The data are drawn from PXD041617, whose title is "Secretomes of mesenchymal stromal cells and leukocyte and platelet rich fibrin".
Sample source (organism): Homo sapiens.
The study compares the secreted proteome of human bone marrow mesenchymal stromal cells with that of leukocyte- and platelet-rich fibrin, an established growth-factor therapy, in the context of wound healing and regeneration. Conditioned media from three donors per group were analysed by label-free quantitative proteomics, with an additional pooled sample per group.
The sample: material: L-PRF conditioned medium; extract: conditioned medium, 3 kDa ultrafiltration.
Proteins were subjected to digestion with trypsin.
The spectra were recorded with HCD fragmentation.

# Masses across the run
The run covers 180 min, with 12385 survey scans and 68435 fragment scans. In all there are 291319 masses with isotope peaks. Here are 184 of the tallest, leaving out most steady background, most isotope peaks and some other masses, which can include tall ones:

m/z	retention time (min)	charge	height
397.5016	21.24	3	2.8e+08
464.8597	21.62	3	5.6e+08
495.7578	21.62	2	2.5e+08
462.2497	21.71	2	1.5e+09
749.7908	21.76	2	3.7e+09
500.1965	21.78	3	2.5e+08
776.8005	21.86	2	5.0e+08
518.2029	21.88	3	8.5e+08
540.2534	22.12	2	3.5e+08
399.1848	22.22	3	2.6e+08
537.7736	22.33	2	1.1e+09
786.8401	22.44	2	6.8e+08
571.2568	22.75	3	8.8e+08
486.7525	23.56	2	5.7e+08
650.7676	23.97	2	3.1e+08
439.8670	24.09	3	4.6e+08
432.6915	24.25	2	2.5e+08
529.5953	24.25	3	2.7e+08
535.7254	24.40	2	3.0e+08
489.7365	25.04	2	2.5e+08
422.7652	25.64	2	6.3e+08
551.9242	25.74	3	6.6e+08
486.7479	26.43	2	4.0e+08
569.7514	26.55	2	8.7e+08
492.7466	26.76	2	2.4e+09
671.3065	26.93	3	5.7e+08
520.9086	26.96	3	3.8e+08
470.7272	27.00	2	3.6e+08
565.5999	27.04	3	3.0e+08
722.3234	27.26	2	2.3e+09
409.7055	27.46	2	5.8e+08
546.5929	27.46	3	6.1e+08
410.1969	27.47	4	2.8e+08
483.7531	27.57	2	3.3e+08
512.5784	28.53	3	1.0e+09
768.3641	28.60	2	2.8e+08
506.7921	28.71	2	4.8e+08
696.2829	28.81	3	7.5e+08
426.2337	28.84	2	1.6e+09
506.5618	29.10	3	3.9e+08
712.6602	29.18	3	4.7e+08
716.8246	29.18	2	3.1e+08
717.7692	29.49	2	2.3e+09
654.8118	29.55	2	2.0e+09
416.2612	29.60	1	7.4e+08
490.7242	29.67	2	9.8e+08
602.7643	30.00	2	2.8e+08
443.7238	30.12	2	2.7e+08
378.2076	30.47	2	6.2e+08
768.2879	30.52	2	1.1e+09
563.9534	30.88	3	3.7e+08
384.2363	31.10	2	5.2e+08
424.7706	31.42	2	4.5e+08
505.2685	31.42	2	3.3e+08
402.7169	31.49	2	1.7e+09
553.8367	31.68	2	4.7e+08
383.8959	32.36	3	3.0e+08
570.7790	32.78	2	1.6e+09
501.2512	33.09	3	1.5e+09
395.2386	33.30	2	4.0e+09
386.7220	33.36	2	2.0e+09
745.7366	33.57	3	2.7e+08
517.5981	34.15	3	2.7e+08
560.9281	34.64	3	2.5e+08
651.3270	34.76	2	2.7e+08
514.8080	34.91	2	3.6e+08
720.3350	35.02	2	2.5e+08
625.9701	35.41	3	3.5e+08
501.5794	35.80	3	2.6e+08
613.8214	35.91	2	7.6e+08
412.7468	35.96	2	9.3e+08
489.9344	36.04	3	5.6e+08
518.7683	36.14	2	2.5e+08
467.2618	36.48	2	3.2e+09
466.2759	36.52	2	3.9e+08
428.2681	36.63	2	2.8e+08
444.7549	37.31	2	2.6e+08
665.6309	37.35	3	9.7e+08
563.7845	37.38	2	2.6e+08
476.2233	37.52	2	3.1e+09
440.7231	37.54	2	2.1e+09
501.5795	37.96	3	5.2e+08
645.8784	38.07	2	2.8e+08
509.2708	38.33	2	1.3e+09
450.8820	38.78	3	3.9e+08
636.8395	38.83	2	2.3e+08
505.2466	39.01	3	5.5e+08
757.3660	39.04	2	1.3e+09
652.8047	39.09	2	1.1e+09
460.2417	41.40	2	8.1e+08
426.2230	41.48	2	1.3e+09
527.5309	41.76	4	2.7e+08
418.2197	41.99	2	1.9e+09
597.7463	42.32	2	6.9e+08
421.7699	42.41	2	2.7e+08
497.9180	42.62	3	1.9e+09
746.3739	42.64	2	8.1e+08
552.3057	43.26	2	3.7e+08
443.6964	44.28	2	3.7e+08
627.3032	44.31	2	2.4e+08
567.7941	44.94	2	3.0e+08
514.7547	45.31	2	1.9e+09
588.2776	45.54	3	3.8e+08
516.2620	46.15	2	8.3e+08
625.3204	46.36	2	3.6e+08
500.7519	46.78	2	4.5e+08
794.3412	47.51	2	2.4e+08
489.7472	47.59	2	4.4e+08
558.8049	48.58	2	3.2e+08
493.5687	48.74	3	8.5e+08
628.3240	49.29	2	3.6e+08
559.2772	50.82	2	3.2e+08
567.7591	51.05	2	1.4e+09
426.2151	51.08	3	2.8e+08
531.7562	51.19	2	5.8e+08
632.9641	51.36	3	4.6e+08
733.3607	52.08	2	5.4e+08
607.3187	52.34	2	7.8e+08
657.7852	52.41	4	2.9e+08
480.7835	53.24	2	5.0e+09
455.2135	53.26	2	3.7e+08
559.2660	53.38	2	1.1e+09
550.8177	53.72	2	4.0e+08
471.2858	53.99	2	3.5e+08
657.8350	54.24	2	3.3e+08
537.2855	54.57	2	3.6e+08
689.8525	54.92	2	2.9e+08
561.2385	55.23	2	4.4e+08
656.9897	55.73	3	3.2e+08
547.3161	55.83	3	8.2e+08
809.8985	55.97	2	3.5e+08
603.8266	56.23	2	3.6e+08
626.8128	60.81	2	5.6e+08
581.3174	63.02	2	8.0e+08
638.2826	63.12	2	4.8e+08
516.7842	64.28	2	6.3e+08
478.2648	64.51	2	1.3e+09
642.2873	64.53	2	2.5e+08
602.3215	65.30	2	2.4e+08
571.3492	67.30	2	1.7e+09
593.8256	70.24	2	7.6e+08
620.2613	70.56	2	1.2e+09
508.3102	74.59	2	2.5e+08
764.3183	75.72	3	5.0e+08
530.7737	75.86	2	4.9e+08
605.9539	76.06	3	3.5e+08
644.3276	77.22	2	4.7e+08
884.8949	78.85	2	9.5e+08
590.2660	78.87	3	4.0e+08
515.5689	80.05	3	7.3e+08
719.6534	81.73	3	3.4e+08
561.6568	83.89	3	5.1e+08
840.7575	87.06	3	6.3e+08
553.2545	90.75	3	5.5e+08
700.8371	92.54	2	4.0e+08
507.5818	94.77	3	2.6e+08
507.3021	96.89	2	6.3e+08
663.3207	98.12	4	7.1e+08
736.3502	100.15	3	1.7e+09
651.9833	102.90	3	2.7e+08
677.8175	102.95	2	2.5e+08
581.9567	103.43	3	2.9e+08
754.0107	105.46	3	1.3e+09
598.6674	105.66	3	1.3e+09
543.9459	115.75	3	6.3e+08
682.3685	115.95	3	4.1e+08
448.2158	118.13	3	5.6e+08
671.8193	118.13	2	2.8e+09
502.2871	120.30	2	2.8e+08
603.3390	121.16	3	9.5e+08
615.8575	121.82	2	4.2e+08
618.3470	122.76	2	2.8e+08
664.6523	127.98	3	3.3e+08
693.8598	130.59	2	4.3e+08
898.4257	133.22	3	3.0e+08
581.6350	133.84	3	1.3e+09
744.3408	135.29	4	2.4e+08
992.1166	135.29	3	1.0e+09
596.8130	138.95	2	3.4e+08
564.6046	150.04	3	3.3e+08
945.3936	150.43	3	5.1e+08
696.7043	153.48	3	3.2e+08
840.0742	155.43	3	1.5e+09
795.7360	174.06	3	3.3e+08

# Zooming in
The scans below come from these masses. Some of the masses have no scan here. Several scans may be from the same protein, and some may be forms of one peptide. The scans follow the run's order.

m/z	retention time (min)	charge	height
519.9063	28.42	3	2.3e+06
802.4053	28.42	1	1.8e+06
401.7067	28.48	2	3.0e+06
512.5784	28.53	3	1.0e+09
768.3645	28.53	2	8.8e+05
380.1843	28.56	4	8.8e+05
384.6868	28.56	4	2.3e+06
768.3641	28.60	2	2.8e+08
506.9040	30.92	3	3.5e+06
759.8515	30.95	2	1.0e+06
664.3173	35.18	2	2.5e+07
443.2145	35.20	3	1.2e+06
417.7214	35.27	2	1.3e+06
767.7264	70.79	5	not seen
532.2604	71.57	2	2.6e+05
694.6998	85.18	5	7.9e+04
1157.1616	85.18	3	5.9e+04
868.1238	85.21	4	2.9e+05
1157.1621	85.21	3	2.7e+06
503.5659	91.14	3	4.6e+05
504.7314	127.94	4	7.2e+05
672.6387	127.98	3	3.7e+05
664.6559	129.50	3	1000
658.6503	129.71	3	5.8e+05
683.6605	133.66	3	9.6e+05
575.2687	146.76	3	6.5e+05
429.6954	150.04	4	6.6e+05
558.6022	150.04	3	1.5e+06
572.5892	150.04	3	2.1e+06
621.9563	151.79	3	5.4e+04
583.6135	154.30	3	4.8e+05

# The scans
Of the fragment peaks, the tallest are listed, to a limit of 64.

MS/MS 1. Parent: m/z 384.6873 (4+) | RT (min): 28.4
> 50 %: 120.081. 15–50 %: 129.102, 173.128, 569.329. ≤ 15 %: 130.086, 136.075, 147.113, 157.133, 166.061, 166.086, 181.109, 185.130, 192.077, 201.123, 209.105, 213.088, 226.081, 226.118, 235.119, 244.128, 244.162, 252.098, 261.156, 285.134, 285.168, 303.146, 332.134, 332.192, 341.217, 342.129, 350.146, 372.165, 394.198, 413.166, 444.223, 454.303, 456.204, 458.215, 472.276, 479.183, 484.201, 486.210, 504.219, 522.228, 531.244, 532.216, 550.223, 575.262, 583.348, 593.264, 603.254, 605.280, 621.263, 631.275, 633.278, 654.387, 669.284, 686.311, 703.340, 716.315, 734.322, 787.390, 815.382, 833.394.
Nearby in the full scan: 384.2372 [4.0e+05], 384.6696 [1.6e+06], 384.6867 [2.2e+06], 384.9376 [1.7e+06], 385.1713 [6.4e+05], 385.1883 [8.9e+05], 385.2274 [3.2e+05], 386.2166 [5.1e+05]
Peak identities: 147.113 -> y1; 261.156 -> y2; 332.192 -> y3; 703.340 -> y6; 209.105 -> b2; 372.165 -> b3; 486.210 -> b5; 633.278 -> b6; 734.322 -> b7; 833.394 -> b8; 129.102 -> y1-H2O; 130.086 -> y1-NH3; 244.128 -> y2-NH3; 686.311 -> y6-NH3; 716.315 -> b7-H2O; 815.382 -> b8-H2O; 181.109 -> a2; 458.215 -> a5; 605.280 -> a6; 173.128 -> int TV-CO; 201.123 -> int TV; 120.081 -> Imm-F; 136.075 -> Imm-Y
Rank 1: AHYGGFTVQNEANK 0.99
Source protein: Fibrinogen beta chain (FGB, P02675)

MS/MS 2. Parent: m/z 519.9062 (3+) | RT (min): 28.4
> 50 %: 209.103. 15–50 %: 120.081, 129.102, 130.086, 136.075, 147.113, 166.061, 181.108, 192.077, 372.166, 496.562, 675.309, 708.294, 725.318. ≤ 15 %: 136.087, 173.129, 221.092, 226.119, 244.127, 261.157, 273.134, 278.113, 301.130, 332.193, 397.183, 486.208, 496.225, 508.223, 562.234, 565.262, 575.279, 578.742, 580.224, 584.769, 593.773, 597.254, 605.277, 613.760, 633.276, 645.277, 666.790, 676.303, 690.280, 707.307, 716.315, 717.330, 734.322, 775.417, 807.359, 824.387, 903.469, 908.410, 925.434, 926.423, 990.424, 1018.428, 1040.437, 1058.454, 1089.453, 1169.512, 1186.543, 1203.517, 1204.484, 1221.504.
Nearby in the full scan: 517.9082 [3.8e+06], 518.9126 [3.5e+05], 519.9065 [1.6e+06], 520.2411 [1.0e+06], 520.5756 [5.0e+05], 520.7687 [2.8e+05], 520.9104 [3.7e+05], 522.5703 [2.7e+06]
Against scan 1, this peptide measures about 21.98 Da heavier. Recurring here: that scan's b2, b3, b5, b6, b7, y1, y2 and y3. Moved by the same mass: scan 1's y6 to 725.318.
Peak identities: 147.113 -> y1; 261.157 -> y2; 332.193 -> y3; 597.254 -> y5; 725.318 -> y6; 824.387 -> y7; 925.434 -> y8; 565.262 -> y10^2; 1186.543 -> y11; 593.773 -> y11^2; 675.309 -> y12^2; 496.225 -> y13^3; 209.103 -> b2; 372.166 -> b3; 486.208 -> b5; 633.276 -> b6; 734.322 -> b7; 613.760 -> b11^2; 129.102 -> y1-H2O; 130.086 -> y1-NH3; 244.127 -> y2-NH3; 580.224 -> y5-NH3; 707.307 -> y6-H2O; 708.294 -> y6-NH3; 807.359 -> y7-NH3; 908.410 -> y8-NH3; 1169.512 -> y11-NH3; 584.769 -> y11-H2O^2; 666.790 -> y12-NH3^2; 716.315 -> b7-H2O; 1058.454 -> b10-NH3; 181.108 -> a2; 605.277 -> a6; 221.092 -> int YG; 273.134 -> int HY-CO; 278.113 -> int YGG; 301.130 -> int HY; 120.081 -> Imm-F; 136.075 -> Imm-Y; 496.562 -> y13^3 M+1
Rank 1: AHYGGFTVQNEANK with a sodium ion in place of a proton (+21.982 Da); the site is not settled 0.90
Source protein: Fibrinogen beta chain (FGB, P02675)

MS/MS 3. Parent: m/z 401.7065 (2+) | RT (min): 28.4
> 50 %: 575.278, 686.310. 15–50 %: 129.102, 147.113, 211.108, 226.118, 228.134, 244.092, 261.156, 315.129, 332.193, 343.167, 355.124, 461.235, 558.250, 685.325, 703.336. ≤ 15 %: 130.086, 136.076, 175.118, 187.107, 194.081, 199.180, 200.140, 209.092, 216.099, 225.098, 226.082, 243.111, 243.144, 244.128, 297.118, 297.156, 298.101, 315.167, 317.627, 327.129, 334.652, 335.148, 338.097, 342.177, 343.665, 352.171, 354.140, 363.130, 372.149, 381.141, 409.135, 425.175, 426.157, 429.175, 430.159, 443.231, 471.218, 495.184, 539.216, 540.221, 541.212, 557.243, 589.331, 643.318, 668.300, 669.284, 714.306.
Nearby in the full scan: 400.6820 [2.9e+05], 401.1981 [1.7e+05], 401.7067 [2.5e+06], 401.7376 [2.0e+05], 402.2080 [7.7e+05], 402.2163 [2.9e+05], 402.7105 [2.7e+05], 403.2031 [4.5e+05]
Relative to scan 1, the neutral mass is about 733.32 Da lighter. The peaks in common include that scan's y1, y2, y3 and y6.
Peak identities: 147.113 -> y1; 261.156 -> y2; 332.193 -> y3; 461.235 -> y4; 575.278 -> y5; 703.336 -> y6; 352.171 -> y6^2; 228.134 -> b2; 342.177 -> b3; 471.218 -> b4; 129.102 -> y1-H2O; 130.086 -> y1-NH3; 243.144 -> y2-H2O; 244.128 -> y2-NH3; 315.167 -> y3-NH3; 558.250 -> y5-NH3; 685.325 -> y6-H2O; 686.310 -> y6-NH3; 343.167 -> y6-H2O^2; 211.108 -> b2-NH3; 200.140 -> a2; 216.099 -> int NE-CO; 226.082 -> int NE-H2O; 244.092 -> int NE; 297.118 -> int NEA-H2O; 315.129 -> int NEA; 354.140 -> int QNE-H2O; 372.149 -> int QNE; 429.175 -> int NEAN
Rank 1: VQNEANK 0.99
Source protein: Fibrinogen beta chain (FGB, P02675)

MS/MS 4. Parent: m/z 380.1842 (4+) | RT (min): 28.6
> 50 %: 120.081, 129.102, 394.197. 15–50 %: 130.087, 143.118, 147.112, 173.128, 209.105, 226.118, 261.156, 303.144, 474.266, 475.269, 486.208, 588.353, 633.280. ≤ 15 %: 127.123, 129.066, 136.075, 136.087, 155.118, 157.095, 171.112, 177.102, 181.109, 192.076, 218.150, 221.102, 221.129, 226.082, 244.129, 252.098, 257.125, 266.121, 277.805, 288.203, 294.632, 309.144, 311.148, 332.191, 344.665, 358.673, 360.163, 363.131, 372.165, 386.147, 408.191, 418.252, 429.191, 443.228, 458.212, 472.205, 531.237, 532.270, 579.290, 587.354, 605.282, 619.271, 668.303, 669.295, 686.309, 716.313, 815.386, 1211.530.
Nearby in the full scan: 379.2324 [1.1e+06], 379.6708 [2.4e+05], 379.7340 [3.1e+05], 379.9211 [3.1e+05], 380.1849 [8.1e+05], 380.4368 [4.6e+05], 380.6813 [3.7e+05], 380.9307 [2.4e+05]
Relative to scan 1, the neutral mass is about 18.01 Da lighter. The peaks in common include that scan's b2, b3, b5, b6, y1, y2 and y3.
Peak identities: 147.112 -> y1; 261.156 -> y2; 332.191 -> y3; 443.228 -> y4; 209.105 -> b2; 372.165 -> b3; 429.191 -> b4; 486.208 -> b5; 633.280 -> b6; 686.309 -> b13^2; 129.102 -> y1-H2O; 130.087 -> y1-NH3; 244.129 -> y2-NH3; 668.303 -> y6-NH3; 716.313 -> b7-H2O; 815.386 -> b8-H2O; 408.191 -> b8-H2O^2; 181.109 -> a2; 458.212 -> a5; 605.282 -> a6; 226.082 -> int NE(-h2o); 120.081 -> Imm-F; 136.075 -> Imm-Y
Rank 1: AHYGGFTVQNE(-h2o)ANK 0.80; else AHYGGFT(-h2o)VQNEANK 0.05; else none of these 0.15
These differ only in where the modification sits.
Source protein: Fibrinogen beta chain (FGB, P02675)

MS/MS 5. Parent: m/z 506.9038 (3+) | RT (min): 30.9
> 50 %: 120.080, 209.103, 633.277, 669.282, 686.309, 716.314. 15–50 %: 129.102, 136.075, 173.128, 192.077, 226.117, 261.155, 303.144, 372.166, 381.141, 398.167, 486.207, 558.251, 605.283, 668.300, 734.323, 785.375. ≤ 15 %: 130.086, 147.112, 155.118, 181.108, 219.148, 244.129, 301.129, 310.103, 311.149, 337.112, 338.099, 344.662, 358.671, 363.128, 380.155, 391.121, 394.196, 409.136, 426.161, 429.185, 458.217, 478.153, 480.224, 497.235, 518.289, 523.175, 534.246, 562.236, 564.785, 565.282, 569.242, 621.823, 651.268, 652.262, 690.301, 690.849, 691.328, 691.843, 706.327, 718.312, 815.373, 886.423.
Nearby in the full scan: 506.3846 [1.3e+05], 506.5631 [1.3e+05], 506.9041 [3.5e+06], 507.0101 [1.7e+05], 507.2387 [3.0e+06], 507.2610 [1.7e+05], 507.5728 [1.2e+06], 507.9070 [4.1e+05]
Relative to scan 1, the neutral mass is about 17.03 Da lighter. Shared peaks include scan 1's b2, b3, b5, b6, b7, y1 and y2. Shifted by that mass: that scan's y6 to 686.309.
Peak identities: 147.112 -> y1; 261.155 -> y2; 558.251 -> y5; 686.309 -> y6; 785.375 -> y7; 886.423 -> y8; 209.103 -> b2; 372.166 -> b3; 429.185 -> b4; 486.207 -> b5; 633.277 -> b6; 734.323 -> b7; 129.102 -> y1-H2O; 130.086 -> y1-NH3; 244.129 -> y2-NH3; 668.300 -> y6-H2O; 669.282 -> y6-NH3; 716.314 -> b7-H2O; 815.373 -> b8-H2O; 181.108 -> a2; 605.283 -> a6; 706.327 -> a7; 301.129 -> int HY; 426.161 -> int QN(-nh3)EA; 120.080 -> Imm-F; 136.075 -> Imm-Y
Rank 1: AHYGGFTVQN(-nh3)EANK 0.60; else AHYGGFTVQNEAN(-nh3)K 0.10; else none of these 0.30
These differ only in where the modification sits.
Source protein: Fibrinogen beta chain (FGB, P02675), if the peptide is right

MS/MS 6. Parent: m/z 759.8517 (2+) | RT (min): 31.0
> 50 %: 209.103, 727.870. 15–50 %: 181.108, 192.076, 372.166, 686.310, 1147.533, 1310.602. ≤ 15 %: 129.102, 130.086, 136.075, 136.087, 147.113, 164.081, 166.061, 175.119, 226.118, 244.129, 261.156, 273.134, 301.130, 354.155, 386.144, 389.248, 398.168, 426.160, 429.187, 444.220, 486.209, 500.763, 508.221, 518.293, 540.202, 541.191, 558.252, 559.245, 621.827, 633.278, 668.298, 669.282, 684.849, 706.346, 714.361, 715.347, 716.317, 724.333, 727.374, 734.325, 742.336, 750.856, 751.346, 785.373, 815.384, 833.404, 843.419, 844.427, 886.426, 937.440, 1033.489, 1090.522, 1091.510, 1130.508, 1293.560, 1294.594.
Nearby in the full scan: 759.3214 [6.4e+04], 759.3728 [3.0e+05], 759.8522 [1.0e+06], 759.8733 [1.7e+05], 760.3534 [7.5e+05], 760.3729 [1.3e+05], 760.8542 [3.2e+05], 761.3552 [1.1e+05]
Relative to scan 1, this peptide measures about 17.03 Da lighter. The peaks in common include scan 1's b2, b3, b5, b6, b7, y1 and y2. Shifted by that mass: that scan's y6 to 686.310.
Peak identities: 147.113 -> y1; 261.156 -> y2; 558.252 -> y5; 686.310 -> y6; 785.373 -> y7; 886.426 -> y8; 1033.489 -> y9; 1090.522 -> y10; 1147.533 -> y11; 1310.602 -> y12; 724.333 -> y13^2; 209.103 -> b2; 372.166 -> b3; 429.187 -> b4; 486.209 -> b5; 633.278 -> b6; 734.325 -> b7; 129.102 -> y1-H2O; 130.086 -> y1-NH3; 244.129 -> y2-NH3; 668.298 -> y6-H2O; 669.282 -> y6-NH3; 1130.508 -> y11-NH3; 354.155 -> b3-H2O; 716.317 -> b7-H2O; 815.384 -> b8-H2O; 181.108 -> a2; 751.346 -> precursor-NH3^2; 273.134 -> int HY-CO; 301.130 -> int HY; 426.160 -> int QN(-nh3)EA; 136.075 -> Imm-Y
Rank 1: AHYGGFTVQN(-nh3)EANK 0.55; else AHYGGFTVQNEAN(-nh3)K 0.10; else AHYGGFTVQ(-nh3)NEANK 0.05; else none of these 0.30
These differ only in where the modification sits.
Source protein: Fibrinogen beta chain (FGB, P02675), if the peptide is right

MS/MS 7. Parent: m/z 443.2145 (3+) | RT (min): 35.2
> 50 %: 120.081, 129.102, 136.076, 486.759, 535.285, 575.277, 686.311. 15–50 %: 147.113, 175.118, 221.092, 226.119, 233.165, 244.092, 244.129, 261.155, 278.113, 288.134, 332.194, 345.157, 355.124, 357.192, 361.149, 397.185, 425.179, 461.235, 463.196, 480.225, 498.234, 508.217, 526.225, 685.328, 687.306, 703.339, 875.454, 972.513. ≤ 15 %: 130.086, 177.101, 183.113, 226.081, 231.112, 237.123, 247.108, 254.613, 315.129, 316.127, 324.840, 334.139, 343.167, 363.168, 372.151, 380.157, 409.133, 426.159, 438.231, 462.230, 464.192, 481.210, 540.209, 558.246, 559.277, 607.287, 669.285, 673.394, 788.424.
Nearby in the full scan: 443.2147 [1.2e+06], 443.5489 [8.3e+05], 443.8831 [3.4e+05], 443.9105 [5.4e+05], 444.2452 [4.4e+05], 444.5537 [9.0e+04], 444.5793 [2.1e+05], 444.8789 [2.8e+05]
Compared with scan 1, this peptide measures about 208.10 Da lighter. Recurring here: that scan's y1, y2, y3 and y6. Moved by the same mass: scan 1's b5 to 278.113 (b3 here), b6 to 425.179 (b4 here), b7 to 526.225 (b5 here).
Peak identities: 147.113 -> y1; 261.155 -> y2; 332.194 -> y3; 461.235 -> y4; 575.277 -> y5; 703.339 -> y6; 221.092 -> b2; 278.113 -> b3; 425.179 -> b4; 526.225 -> b5; 129.102 -> y1-H2O; 130.086 -> y1-NH3; 244.129 -> y2-NH3; 558.246 -> y5-NH3; 685.328 -> y6-H2O; 686.311 -> y6-NH3; 343.167 -> y6-H2O^2; 508.217 -> b5-H2O; 607.287 -> b6-H2O; 397.185 -> a4; 498.234 -> a5; 226.081 -> int NE-H2O; 244.092 -> int NE; 315.129 -> int NEA; 363.168 -> int GGFT; 372.151 -> int QNE; 120.081 -> Imm-F; 136.076 -> Imm-Y
Rank 1: YGGFTVQNEANK 0.99
Source protein: Fibrinogen beta chain (FGB, P02675)

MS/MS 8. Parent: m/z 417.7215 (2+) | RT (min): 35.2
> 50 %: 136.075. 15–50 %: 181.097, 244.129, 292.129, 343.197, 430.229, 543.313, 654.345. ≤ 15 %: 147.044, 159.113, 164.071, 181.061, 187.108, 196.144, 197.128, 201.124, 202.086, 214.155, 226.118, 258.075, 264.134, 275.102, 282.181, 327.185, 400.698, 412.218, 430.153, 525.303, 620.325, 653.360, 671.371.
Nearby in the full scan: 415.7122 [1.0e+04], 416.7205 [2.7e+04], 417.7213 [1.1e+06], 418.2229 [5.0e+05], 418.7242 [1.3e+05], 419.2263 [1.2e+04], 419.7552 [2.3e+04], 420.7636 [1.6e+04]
Peak identities: 244.129 -> y2; 343.197 -> y3; 430.229 -> y4; 543.313 -> y5; 671.371 -> y6; 292.129 -> b2; 226.118 -> y2-H2O; 412.218 -> y4-H2O; 525.303 -> y5-H2O; 653.360 -> y6-H2O; 654.345 -> y6-NH3; 327.185 -> y6-H2O^2; 275.102 -> b2-NH3; 264.134 -> a2; 159.113 -> int SV-CO; 187.108 -> int SV; 201.124 -> int IS; 136.075 -> Imm-Y
Rank 1: YQISVN(-nh3)K 0.75; else none of these 0.25
Source protein: Fibrinogen beta chain (FGB, P02675), if the peptide is right

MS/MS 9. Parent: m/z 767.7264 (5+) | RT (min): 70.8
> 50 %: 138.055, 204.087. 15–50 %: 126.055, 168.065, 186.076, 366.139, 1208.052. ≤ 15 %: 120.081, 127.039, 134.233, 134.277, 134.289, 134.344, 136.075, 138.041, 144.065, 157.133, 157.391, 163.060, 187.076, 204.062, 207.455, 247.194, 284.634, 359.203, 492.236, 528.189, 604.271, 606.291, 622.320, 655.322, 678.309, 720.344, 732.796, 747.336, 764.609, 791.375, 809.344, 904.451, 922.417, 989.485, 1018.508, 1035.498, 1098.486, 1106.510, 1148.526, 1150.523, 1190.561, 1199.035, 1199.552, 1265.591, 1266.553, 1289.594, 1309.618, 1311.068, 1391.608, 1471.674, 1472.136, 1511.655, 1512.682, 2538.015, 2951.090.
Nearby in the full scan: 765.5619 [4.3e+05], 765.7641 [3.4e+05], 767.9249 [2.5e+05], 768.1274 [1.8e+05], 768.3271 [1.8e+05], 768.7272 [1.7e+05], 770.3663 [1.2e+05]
Peak identities: 606.291 -> b6; 720.344 -> b7; 791.375 -> b8; 904.451 -> b9; 1035.498 -> b10; 1150.523 -> b11; 604.271 -> b12^2; 747.336 -> b15^2; 138.055 -> ox HexNAc fragment; 144.065 -> ox HexNAc fragment; 168.065 -> ox HexNAc-2H2O; 186.076 -> ox HexNAc-H2O; 204.087 -> ox HexNAc; 366.139 -> ox HexHexNAc; 528.189 -> ox Hex2HexNAc; 1106.510 -> Y0^2; 1208.052 -> Y1^2; 1309.618 -> Y2^2; 1471.674 -> Y4^2; 136.075 -> Imm-Y
Rank 1: YRGTAGNALMDGASQLMGEN(HexNAc4Hex5)R 0.90
Source protein: Fibrinogen beta chain (FGB, P02675)

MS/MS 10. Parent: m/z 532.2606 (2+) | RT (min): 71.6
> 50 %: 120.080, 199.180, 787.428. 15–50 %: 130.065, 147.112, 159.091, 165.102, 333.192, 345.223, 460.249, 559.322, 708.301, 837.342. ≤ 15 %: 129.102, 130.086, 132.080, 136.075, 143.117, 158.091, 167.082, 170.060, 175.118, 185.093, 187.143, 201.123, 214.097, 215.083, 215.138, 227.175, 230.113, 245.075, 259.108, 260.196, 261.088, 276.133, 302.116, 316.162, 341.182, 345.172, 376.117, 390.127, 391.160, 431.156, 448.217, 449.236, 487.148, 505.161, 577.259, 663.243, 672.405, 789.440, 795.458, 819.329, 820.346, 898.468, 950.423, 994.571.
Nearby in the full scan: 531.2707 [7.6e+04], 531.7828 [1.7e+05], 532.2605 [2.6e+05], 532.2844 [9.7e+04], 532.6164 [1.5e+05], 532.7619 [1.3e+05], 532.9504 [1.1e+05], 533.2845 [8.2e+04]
Peak identities: 147.112 -> y1; 333.192 -> y2; 448.217 -> y3; 577.259 -> y4; 708.301 -> y5; 837.342 -> y6; 950.423 -> y7; 227.175 -> b2; 129.102 -> y1-H2O; 130.086 -> y1-NH3; 316.162 -> y2-NH3; 819.329 -> y6-H2O; 199.180 -> a2; 376.117 -> int MED; 431.156 -> int EDW; 505.161 -> int EMED; 159.091 -> Imm-W
Rank 1: LIEMEDWK 0.99
Source protein: Fibrinogen beta chain (FGB, P02675)

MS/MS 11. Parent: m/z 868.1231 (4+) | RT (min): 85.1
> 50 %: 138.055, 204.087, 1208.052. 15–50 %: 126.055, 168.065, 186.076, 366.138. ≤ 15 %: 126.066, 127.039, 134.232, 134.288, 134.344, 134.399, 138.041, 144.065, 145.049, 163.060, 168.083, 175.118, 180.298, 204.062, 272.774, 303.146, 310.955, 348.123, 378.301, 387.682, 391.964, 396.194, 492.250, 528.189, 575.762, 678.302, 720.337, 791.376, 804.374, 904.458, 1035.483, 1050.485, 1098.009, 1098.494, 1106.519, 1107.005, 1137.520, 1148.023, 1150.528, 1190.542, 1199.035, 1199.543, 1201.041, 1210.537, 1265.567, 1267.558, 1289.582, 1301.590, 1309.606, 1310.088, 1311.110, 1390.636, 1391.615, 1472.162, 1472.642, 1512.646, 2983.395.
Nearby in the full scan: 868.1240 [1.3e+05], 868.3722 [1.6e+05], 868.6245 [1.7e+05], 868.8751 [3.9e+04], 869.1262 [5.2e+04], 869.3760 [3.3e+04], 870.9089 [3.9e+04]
Peak identities: 175.118 -> y1; 720.337 -> b7; 791.376 -> b8; 396.194 -> b8^2; 904.458 -> b9; 1035.483 -> b10; 1150.528 -> b11; 575.762 -> b11^2; 303.146 -> b2-NH3; 387.682 -> b8-NH3^2; 138.055 -> ox HexNAc fragment; 144.065 -> ox HexNAc fragment; 168.065 -> ox HexNAc-2H2O; 186.076 -> ox HexNAc-H2O; 204.087 -> ox HexNAc; 366.138 -> ox HexHexNAc; 528.189 -> ox Hex2HexNAc; 1106.519 -> Y0^2; 1208.052 -> Y1^2; 1309.606 -> Y2^2
Rank 1: YRGTAGNALMDGASQLMGEN(HexNAc3Hex4)R 0.90
Source protein: Fibrinogen beta chain (FGB, P02675)

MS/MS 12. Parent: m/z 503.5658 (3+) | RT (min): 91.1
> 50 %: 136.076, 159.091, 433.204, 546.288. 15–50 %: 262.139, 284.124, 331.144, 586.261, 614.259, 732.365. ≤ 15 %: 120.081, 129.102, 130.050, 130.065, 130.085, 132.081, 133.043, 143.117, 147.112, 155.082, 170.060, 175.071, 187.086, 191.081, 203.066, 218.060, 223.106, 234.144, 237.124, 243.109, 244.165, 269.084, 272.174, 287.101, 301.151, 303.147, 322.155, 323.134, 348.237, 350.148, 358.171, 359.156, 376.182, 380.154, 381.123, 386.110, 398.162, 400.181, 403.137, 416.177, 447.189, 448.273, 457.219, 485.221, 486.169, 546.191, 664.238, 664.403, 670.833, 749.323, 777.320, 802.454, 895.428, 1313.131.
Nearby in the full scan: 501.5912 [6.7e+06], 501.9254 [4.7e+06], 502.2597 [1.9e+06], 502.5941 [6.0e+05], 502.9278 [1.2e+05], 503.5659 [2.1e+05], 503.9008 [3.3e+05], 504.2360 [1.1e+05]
Peak identities: 147.112 -> y1; 262.139 -> y2; 376.182 -> y3; 433.204 -> y4; 546.288 -> y5; 732.365 -> y6; 895.428 -> y7; 218.060 -> b2; 331.144 -> b3; 485.221 -> b5; 614.259 -> b6; 777.320 -> b7; 129.102 -> y1-H2O; 130.085 -> y1-NH3; 358.171 -> y3-H2O; 359.156 -> y3-NH3; 416.177 -> y4-NH3; 133.043 -> a1; 303.147 -> a3; 457.219 -> a5; 586.261 -> a6; 749.323 -> a7; 155.082 -> int PG; 284.124 -> int PGE; 287.101 -> int GND; 322.155 -> int YW-CO; 350.148 -> int YW; 400.181 -> int LGND; 447.189 -> int PGEY; 136.076 -> Imm-Y; 159.091 -> Imm-W
Rank 1: C(cam)GLPGEYWLGNDK 0.99
Source protein: Fibrinogen beta chain (FGB, P02675)

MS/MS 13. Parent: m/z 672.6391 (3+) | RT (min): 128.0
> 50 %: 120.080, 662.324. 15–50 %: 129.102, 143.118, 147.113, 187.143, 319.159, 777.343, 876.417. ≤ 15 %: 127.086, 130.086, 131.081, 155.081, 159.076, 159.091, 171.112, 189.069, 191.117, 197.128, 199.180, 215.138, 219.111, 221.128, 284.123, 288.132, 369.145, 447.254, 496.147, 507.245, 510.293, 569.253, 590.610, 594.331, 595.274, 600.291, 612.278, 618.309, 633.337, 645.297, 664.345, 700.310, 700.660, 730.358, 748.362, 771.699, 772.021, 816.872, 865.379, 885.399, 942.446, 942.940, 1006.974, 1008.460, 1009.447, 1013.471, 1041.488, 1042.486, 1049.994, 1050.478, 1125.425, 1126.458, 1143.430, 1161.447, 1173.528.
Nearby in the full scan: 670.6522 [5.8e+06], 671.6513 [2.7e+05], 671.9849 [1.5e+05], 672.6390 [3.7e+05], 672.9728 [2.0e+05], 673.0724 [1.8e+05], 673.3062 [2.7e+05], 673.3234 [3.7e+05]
Peak identities: 147.113 -> y1; 319.159 -> y3; 447.254 -> y4; 633.337 -> y5; 748.362 -> y6; 1161.447 -> y9; 942.940 -> y16^2; 189.069 -> b2; 1008.460 -> b9; 129.102 -> y1-H2O; 130.086 -> y1-NH3; 730.358 -> y6-H2O; 1143.430 -> y9-H2O; 159.091 -> Imm-W
Rank 1: MGPTELLIEMEDWKGDK and an aluminium ion in place of three protons (+23.958 Da), position not fixed by the fragments 0.90
Source protein: Fibrinogen beta chain (FGB, P02675)

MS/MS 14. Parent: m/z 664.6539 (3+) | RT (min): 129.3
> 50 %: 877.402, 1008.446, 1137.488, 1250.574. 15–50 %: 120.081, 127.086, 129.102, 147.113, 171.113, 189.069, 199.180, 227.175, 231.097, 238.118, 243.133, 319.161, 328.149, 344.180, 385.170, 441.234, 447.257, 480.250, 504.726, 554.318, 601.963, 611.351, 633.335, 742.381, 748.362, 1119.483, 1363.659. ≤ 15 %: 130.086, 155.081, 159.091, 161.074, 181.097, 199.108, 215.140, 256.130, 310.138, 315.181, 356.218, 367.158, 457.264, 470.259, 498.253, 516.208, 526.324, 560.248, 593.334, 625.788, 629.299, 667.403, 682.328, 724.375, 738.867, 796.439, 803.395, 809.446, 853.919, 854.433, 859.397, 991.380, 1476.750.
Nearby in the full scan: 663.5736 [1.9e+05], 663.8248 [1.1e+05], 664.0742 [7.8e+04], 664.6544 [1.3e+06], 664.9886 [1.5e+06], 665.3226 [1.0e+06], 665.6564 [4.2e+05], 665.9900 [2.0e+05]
Relative to scan 13, the neutral mass is about 23.96 Da lighter. The peaks in common include that scan's b2, y1, y3, y4, y5 and y6. Shifted by that mass: that scan's y9 to 1137.488.
Peak identities: 147.113 -> y1; 319.161 -> y3; 447.257 -> y4; 633.335 -> y5; 748.362 -> y6; 877.402 -> y7; 1008.446 -> y8; 504.726 -> y8^2; 1137.488 -> y9; 1250.574 -> y10; 625.788 -> y10^2; 1363.659 -> y11; 682.328 -> y11^2; 1476.750 -> y12; 738.867 -> y12^2; 803.395 -> y13^2; 853.919 -> y14^2; 601.963 -> y15^3; 189.069 -> b2; 516.208 -> b5; 629.299 -> b6; 742.381 -> b7; 129.102 -> y1-H2O; 130.086 -> y1-NH3; 859.397 -> y7-H2O; 1119.483 -> y9-H2O; 560.248 -> y9-H2O^2; 724.375 -> b7-H2O; 161.074 -> a2; 127.086 -> int GP-CO; 155.081 -> int GP; 171.113 -> int PT-CO; 181.097 -> int PT-H2O; 199.108 -> int PT; 199.180 -> int LL-CO; 215.140 -> int EL-CO; 227.175 -> int LL; 231.097 -> int TE; 238.118 -> int GPT-H2O; 243.133 -> int EL; 256.130 -> int GPT; 310.138 -> int PTE-H2O; 315.181 -> int WK; 328.149 -> int PTE; 344.180 -> int TEL; 356.218 -> int ELL; 385.170 -> int GPTE; 441.234 -> int PTEL; 457.264 -> int TELL; 554.318 -> int PTELL; 667.403 -> int PTELLI; 159.091 -> Imm-W
Rank 1: MGPTELLIEMEDWKGDK 0.99
Source protein: Fibrinogen beta chain (FGB, P02675)

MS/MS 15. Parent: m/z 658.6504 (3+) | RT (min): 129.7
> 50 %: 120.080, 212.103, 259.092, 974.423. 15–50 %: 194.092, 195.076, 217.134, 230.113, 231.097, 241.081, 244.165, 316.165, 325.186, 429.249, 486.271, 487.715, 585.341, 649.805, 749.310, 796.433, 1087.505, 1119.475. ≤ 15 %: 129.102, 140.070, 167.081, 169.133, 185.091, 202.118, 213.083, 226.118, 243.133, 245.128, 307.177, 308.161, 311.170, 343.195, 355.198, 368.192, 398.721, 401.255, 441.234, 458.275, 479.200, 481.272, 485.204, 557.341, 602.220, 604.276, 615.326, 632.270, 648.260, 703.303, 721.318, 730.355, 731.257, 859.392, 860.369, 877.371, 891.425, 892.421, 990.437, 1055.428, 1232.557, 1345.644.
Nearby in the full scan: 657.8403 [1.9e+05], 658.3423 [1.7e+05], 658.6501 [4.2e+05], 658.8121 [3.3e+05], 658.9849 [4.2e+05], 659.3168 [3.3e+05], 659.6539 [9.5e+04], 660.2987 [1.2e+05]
Peak identities: 429.249 -> y4; 615.326 -> y5; 308.161 -> y5^2; 730.355 -> y6; 859.392 -> y7; 990.437 -> y8; 1119.475 -> y9; 1232.557 -> y10; 1345.644 -> y11; 129.102 -> y1-H2O; 226.118 -> y2-H2O
Rank 1: MGPTELLIEMEDWKGD(-h2o)K 0.35; else none of these 0.65
Source protein: Fibrinogen beta chain (FGB, P02675), if the peptide is right

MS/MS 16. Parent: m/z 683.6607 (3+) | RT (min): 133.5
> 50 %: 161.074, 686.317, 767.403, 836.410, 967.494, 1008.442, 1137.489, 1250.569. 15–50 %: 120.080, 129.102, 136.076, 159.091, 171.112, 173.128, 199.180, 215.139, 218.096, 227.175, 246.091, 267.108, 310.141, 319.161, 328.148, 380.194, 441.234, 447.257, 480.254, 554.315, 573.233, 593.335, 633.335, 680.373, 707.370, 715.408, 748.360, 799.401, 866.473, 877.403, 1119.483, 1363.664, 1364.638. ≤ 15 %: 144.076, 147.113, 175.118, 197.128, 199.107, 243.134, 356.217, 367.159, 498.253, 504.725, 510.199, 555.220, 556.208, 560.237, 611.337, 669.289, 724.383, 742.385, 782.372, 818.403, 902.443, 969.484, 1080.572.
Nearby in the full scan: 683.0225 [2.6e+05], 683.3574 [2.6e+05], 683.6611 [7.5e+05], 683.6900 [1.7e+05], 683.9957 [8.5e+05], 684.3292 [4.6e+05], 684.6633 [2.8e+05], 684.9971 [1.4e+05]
Peak identities: 147.113 -> y1; 319.161 -> y3; 447.257 -> y4; 633.335 -> y5; 748.360 -> y6; 877.403 -> y7; 1008.442 -> y8; 504.725 -> y8^2; 1137.489 -> y9; 1250.569 -> y10; 1363.664 -> y11; 902.443 -> y15^2; 246.091 -> b2; 573.233 -> b5; 686.317 -> b6; 799.401 -> b7; 129.102 -> y1-H2O; 1119.483 -> y9-H2O; 560.237 -> y9-H2O^2; 555.220 -> b5-H2O; 161.074 -> a1; 218.096 -> a2; 171.112 -> int PT-CO; 199.107 -> int PT; 199.180 -> int LL-CO; 215.139 -> int EL-CO; 227.175 -> int LL; 243.134 -> int EL; 310.141 -> int PTE-H2O; 328.148 -> int PTE; 356.217 -> int ELL; 441.234 -> int PTEL; 554.315 -> int PTELL; 159.091 -> Imm-W
Rank 1: M(cam)GPTELLIEMEDWKGDK 0.35; else (cam)-MGPTELLIEMEDWKGDK 0.30; else none of these 0.35
These differ only in where the modification sits.
Source protein: Fibrinogen beta chain (FGB, P02675), if the peptide is right

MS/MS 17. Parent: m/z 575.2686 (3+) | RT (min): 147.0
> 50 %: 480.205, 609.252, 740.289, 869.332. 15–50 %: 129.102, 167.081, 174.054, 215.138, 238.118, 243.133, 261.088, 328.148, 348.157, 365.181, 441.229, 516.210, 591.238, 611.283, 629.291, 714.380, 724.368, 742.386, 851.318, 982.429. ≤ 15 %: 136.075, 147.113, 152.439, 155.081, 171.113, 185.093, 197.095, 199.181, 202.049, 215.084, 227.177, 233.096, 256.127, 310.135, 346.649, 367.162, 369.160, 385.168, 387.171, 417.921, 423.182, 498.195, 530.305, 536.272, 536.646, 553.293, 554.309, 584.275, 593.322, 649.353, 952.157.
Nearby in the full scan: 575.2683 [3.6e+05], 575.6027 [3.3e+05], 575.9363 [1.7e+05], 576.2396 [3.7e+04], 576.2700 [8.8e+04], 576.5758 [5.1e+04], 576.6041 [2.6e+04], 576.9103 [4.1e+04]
Relative to scan 14, this peptide measures about 268.16 Da lighter. The peaks in common include scan 14's b5, b6, b7 and y1. Moved by the same mass: scan 14's y5 to 365.181 (y2 here), y6 to 480.205 (y3 here), y7 to 609.252 (y4 here), y8 to 740.289 (y5 here), y9 to 869.332 (y6 here).
Peak identities: 147.113 -> y1; 365.181 -> y2; 480.205 -> y3; 609.252 -> y4; 740.289 -> y5; 869.332 -> y6; 982.429 -> y7; 387.171 -> b4; 516.210 -> b5; 629.291 -> b6; 742.386 -> b7; 129.102 -> y1-H2O; 348.157 -> y2-NH3; 591.238 -> y4-H2O; 851.318 -> y6-H2O; 369.160 -> b4-H2O; 498.195 -> b5-H2O; 611.283 -> b6-H2O; 724.368 -> b7-H2O; 714.380 -> a7; 155.081 -> int GP; 199.181 -> int LL-CO; 215.138 -> int EL-CO; 227.177 -> int LL; 233.096 -> int EM-CO; 238.118 -> int GPT-H2O; 243.133 -> int EL; 256.127 -> int GPT; 261.088 -> int EM; 328.148 -> int PTE; 385.168 -> int GPTE
Rank 1: MGPTELLIEMEDW(diox)K 0.90
Source protein: Fibrinogen beta chain (FGB, P02675)

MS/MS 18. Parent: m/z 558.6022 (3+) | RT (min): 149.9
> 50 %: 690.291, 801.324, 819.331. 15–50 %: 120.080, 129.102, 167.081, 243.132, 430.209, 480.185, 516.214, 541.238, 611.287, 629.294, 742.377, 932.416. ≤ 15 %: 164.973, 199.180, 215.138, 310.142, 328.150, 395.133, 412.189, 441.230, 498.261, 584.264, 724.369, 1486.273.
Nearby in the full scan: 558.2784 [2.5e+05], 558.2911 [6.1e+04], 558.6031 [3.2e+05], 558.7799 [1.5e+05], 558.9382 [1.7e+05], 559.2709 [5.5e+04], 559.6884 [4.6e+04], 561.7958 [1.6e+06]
Peak identities: 430.209 -> y3; 690.291 -> y5; 819.331 -> y6; 932.416 -> y7; 516.214 -> b5; 629.294 -> b6; 742.377 -> b7; 129.102 -> y1-H2O; 541.238 -> y4-H2O; 801.324 -> y6-H2O; 611.287 -> b6-H2O; 724.369 -> b7-H2O; 215.138 -> int EL-CO; 243.132 -> int EL; 328.150 -> int PTE; 441.230 -> int PTEL
Rank 1: MGPTELLIEMED(-h2o)WK 0.35; else none of these 0.65
Source protein: Fibrinogen beta chain (FGB, P02675), if the peptide is right

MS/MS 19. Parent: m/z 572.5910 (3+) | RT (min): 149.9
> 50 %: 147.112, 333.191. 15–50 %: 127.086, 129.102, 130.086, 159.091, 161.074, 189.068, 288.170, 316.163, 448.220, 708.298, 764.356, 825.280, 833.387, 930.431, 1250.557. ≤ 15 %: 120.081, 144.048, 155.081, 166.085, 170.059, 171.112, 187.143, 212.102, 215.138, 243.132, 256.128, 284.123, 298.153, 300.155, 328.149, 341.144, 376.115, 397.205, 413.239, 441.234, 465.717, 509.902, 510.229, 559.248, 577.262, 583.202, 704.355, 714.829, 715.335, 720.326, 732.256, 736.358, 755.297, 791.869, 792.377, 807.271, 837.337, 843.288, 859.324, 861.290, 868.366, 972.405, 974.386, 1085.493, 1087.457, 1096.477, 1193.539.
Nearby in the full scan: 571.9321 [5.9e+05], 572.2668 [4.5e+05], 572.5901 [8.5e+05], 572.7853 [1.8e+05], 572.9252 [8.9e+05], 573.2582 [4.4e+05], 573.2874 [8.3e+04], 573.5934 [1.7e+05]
Against scan 13, this peptide measures about 300.14 Da lighter. Shared peaks include that scan's b2 and y1. Shifted by that mass: scan 13's y5 to 333.191 (y2 here), y6 to 448.220 (y3 here), y9 to 861.290 (y6 here).
Peak identities: 147.112 -> y1; 333.191 -> y2; 448.220 -> y3; 577.262 -> y4; 708.298 -> y5; 861.290 -> y6; 974.386 -> y7; 1087.457 -> y8; 764.356 -> y12^2; 509.902 -> y12^3; 189.068 -> b2; 129.102 -> y1-H2O; 130.086 -> y1-NH3; 316.163 -> y2-NH3; 559.248 -> y4-H2O; 843.288 -> y6-H2O; 1250.557 -> b11-H2O; 161.074 -> a2; 127.086 -> int GP-CO; 155.081 -> int GP; 215.138 -> int EL-CO; 243.132 -> int EL; 256.128 -> int GPT; 328.149 -> int PTE; 376.115 -> int MED; 441.234 -> int PTEL; 159.091 -> Imm-W
Rank 1: MGPTELLIEMEDWK with an aluminium ion in place of three protons (+23.958 Da); the site is not settled 0.90
Source protein: Fibrinogen beta chain (FGB, P02675)

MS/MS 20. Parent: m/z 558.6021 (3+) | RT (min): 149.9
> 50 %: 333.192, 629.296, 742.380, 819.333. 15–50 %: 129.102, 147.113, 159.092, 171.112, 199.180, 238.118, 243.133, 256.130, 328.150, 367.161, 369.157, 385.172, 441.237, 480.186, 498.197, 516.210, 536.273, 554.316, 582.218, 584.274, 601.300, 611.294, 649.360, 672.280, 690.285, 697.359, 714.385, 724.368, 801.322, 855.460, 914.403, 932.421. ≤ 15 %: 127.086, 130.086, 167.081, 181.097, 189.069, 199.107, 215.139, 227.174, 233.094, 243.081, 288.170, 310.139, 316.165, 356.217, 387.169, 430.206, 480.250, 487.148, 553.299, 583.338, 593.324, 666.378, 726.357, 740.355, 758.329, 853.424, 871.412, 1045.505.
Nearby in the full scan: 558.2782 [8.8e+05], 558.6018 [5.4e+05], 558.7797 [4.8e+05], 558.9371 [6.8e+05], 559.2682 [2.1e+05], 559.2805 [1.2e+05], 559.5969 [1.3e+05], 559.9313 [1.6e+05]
Relative to scan 19, this peptide measures about 41.97 Da lighter. Recurring here: that scan's b2, y1 and y2. Moved by the same mass: that scan's y6 to 819.333, y7 to 932.421, y8 to 1045.505.
Peak identities: 147.113 -> y1; 333.192 -> y2; 430.206 -> y3; 690.285 -> y5; 819.333 -> y6; 932.421 -> y7; 1045.505 -> y8; 189.069 -> b2; 387.169 -> b4; 516.210 -> b5; 629.296 -> b6; 742.380 -> b7; 855.460 -> b8; 129.102 -> y1-H2O; 130.086 -> y1-NH3; 316.165 -> y2-NH3; 672.280 -> y5-H2O; 801.322 -> y6-H2O; 914.403 -> y7-H2O; 369.157 -> b4-H2O; 498.197 -> b5-H2O; 724.368 -> b7-H2O; 601.300 -> a6; 714.385 -> a7; 171.112 -> int PT-CO; 181.097 -> int PT-H2O; 199.107 -> int PT; 199.180 -> int LL-CO; 215.139 -> int EL-CO; 227.174 -> int LL; 238.118 -> int GPT-H2O; 243.133 -> int EL; 256.130 -> int GPT; 310.139 -> int PTE-H2O; 328.150 -> int PTE; 356.217 -> int ELL; 385.172 -> int GPTE; 441.237 -> int PTEL; 487.148 -> int EMED(-h2o); 554.316 -> int PTELL; 159.092 -> Imm-W
Rank 1: MGPTELLIEMED(-h2o)WK 0.80; else MGPTELLIEME(-h2o)DWK 0.05
These differ only in where the modification sits.
Source protein: Fibrinogen beta chain (FGB, P02675)

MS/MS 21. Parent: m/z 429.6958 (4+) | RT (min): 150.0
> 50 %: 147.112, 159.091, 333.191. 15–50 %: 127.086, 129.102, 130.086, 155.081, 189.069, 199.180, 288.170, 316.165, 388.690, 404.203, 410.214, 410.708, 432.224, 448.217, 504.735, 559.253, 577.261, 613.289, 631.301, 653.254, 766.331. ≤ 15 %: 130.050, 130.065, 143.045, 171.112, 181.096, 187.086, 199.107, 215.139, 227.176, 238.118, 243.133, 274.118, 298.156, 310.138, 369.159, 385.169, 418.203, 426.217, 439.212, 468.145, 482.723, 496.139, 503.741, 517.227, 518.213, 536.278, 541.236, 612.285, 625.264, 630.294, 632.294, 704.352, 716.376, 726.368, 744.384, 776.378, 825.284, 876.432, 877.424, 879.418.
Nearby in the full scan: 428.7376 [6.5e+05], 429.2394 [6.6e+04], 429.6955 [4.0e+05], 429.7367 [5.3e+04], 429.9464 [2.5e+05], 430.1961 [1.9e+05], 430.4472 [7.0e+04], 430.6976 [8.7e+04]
The same neutral mass as scan 19, at another charge and at about the same time. A modification may sit on another residue here, which would move the fragments between the two sites. Recurring here: scan 19's b2, y1, y2, y3 and y4.
Peak identities: 147.112 -> y1; 333.191 -> y2; 448.217 -> y3; 577.261 -> y4; 189.069 -> b2; 653.254 -> b6; 766.331 -> b7; 879.418 -> b8; 129.102 -> y1-H2O; 130.086 -> y1-NH3; 316.165 -> y2-NH3; 559.253 -> y4-H2O; 369.159 -> b4-H2O; 127.086 -> int GP-CO; 155.081 -> int GP; 171.112 -> int PT-CO; 181.096 -> int PT-H2O; 199.107 -> int PT; 199.180 -> int LL-CO; 215.139 -> int IE-CO; 227.176 -> int LL; 243.133 -> int IE; 159.091 -> Imm-W
Rank 1: MGPTELLIEMEDWK with an aluminium ion in place of three protons (+23.958 Da); the site is not settled 0.90
Source protein: Fibrinogen beta chain (FGB, P02675)

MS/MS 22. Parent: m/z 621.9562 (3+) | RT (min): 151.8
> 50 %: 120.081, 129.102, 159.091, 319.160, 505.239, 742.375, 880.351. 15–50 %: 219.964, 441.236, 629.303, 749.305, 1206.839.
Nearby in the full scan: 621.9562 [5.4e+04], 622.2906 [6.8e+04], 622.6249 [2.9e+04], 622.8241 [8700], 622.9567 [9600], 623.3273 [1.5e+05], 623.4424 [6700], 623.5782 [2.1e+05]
Relative to scan 14, this peptide measures about 128.09 Da lighter. The peaks in common include that scan's b6 and b7. Shifted by that mass: scan 14's y4 to 319.160 (y3 here), y5 to 505.239 (y4 here), y7 to 749.305 (y6 here), y8 to 880.351 (y7 here).
Peak identities: 319.160 -> y3; 505.239 -> y4; 749.305 -> y6; 880.351 -> y7; 629.303 -> b6; 742.375 -> b7; 441.236 -> int PTEL; 159.091 -> Imm-W
Rank 1: MGPTELLIEMEDWKGD 0.90
Source protein: Fibrinogen beta chain (FGB, P02675)

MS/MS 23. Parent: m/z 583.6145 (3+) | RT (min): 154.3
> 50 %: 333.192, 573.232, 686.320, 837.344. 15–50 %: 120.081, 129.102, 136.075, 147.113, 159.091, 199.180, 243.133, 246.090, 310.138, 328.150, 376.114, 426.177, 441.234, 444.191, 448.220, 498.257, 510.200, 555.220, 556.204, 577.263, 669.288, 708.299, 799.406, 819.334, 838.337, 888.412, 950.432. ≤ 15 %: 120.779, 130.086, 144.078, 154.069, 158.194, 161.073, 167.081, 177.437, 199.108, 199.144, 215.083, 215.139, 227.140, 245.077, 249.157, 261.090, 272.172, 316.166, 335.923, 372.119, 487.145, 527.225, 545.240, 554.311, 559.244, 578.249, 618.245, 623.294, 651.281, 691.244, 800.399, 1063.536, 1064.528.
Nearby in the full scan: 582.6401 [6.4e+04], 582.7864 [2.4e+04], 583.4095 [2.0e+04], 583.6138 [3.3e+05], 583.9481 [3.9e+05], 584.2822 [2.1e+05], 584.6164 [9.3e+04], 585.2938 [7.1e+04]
Against scan 21, the neutral mass is about 33.07 Da heavier. Shared peaks include that scan's y1, y2, y3 and y4. Shifted by that mass: that scan's b6 to 686.320, b7 to 799.406.
Peak identities: 147.113 -> y1; 333.192 -> y2; 448.220 -> y3; 577.263 -> y4; 708.299 -> y5; 837.344 -> y6; 950.432 -> y7; 246.090 -> b2; 444.191 -> b4; 573.232 -> b5; 686.320 -> b6; 799.406 -> b7; 129.102 -> y1-H2O; 130.086 -> y1-NH3; 316.166 -> y2-NH3; 559.244 -> y4-H2O; 819.334 -> y6-H2O; 426.177 -> b4-H2O; 555.220 -> b5-H2O; 161.073 -> a1; 545.240 -> a5; 199.108 -> int PT; 215.139 -> int EL-CO; 243.133 -> int EL; 245.077 -> int ED; 261.090 -> int EM; 310.138 -> int PTE-H2O; 328.150 -> int PTE; 441.234 -> int PTEL; 159.091 -> Imm-W
Rank 1: (cam)-MGPTELLIEMEDWK 0.70; else none of these 0.30
Source protein: Fibrinogen beta chain (FGB, P02675), if the peptide is right

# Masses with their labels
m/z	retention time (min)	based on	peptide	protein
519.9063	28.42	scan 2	AHYGGFTVQNEANK with a sodium ion in place of a proton (+21.982 Da) (unlocalised)	FGB
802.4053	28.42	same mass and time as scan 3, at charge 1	VQNEANK	FGB
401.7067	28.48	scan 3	VQNEANK	FGB
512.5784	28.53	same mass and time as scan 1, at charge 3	AHYGGFTVQNEANK	FGB
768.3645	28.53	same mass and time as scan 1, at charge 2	AHYGGFTVQNEANK	FGB
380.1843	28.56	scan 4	AHYGGFTVQNE(-h2o)ANK (site uncertain)	FGB
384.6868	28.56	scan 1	AHYGGFTVQNEANK	FGB
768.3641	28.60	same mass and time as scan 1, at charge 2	AHYGGFTVQNEANK	FGB
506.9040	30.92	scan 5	AHYGGFTVQN(-nh3)EANK (uncertain)	FGB, if the peptide is right
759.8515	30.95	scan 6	AHYGGFTVQN(-nh3)EANK (uncertain)	FGB, if the peptide is right
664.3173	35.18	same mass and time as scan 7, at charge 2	YGGFTVQNEANK	FGB
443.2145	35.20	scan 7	YGGFTVQNEANK	FGB
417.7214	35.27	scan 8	YQISVN(-nh3)K (uncertain)	FGB, if the peptide is right
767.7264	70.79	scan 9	YRGTAGNALMDGASQLMGEN(HexNAc4Hex5)R	FGB
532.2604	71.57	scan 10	LIEMEDWK	FGB
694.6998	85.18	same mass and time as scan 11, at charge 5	YRGTAGNALMDGASQLMGEN(HexNAc3Hex4)R	FGB
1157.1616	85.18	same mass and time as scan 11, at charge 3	YRGTAGNALMDGASQLMGEN(HexNAc3Hex4)R	FGB
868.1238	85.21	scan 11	YRGTAGNALMDGASQLMGEN(HexNAc3Hex4)R	FGB
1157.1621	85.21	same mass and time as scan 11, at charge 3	YRGTAGNALMDGASQLMGEN(HexNAc3Hex4)R	FGB
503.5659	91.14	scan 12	C(cam)GLPGEYWLGNDK	FGB
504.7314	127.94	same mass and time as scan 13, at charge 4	MGPTELLIEMEDWKGDK with an aluminium ion in place of three protons (+23.958 Da) (unlocalised)	FGB
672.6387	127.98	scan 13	MGPTELLIEMEDWKGDK with an aluminium ion in place of three protons (+23.958 Da) (unlocalised)	FGB
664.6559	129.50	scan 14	MGPTELLIEMEDWKGDK	FGB
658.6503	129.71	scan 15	MGPTELLIEMEDWKGD(-h2o)K (only a guess)	FGB, if the peptide is right
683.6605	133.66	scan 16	M(cam)GPTELLIEMEDWKGDK (only a guess)	FGB, if the peptide is right
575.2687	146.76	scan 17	MGPTELLIEMEDW(diox)K	FGB
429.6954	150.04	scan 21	MGPTELLIEMEDWK with an aluminium ion in place of three protons (+23.958 Da); the site is not settled	FGB
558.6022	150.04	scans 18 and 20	MGPTELLIEMED(-h2o)WK (site uncertain)	FGB
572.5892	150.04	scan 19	MGPTELLIEMEDWK plus an aluminium ion in place of three protons (+23.958 Da), site not determined	FGB
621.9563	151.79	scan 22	MGPTELLIEMEDWKGD	FGB
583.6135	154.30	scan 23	(cam)-MGPTELLIEMEDWK (uncertain)	FGB, if the peptide is right

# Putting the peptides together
- Scans 1, 2, 3, 4, 7, 9, 10, 11, 12, 13, 14, 17, 19, 20, 21 and 22: 9 peptides of Fibrinogen beta chain (FGB, P02675). These scans cover residues 316-328, 335-351, 354-367 and 375-395 of its 491 residues. Scans 5, 6, 8, 15, 16, 18 and 23 may belong here too.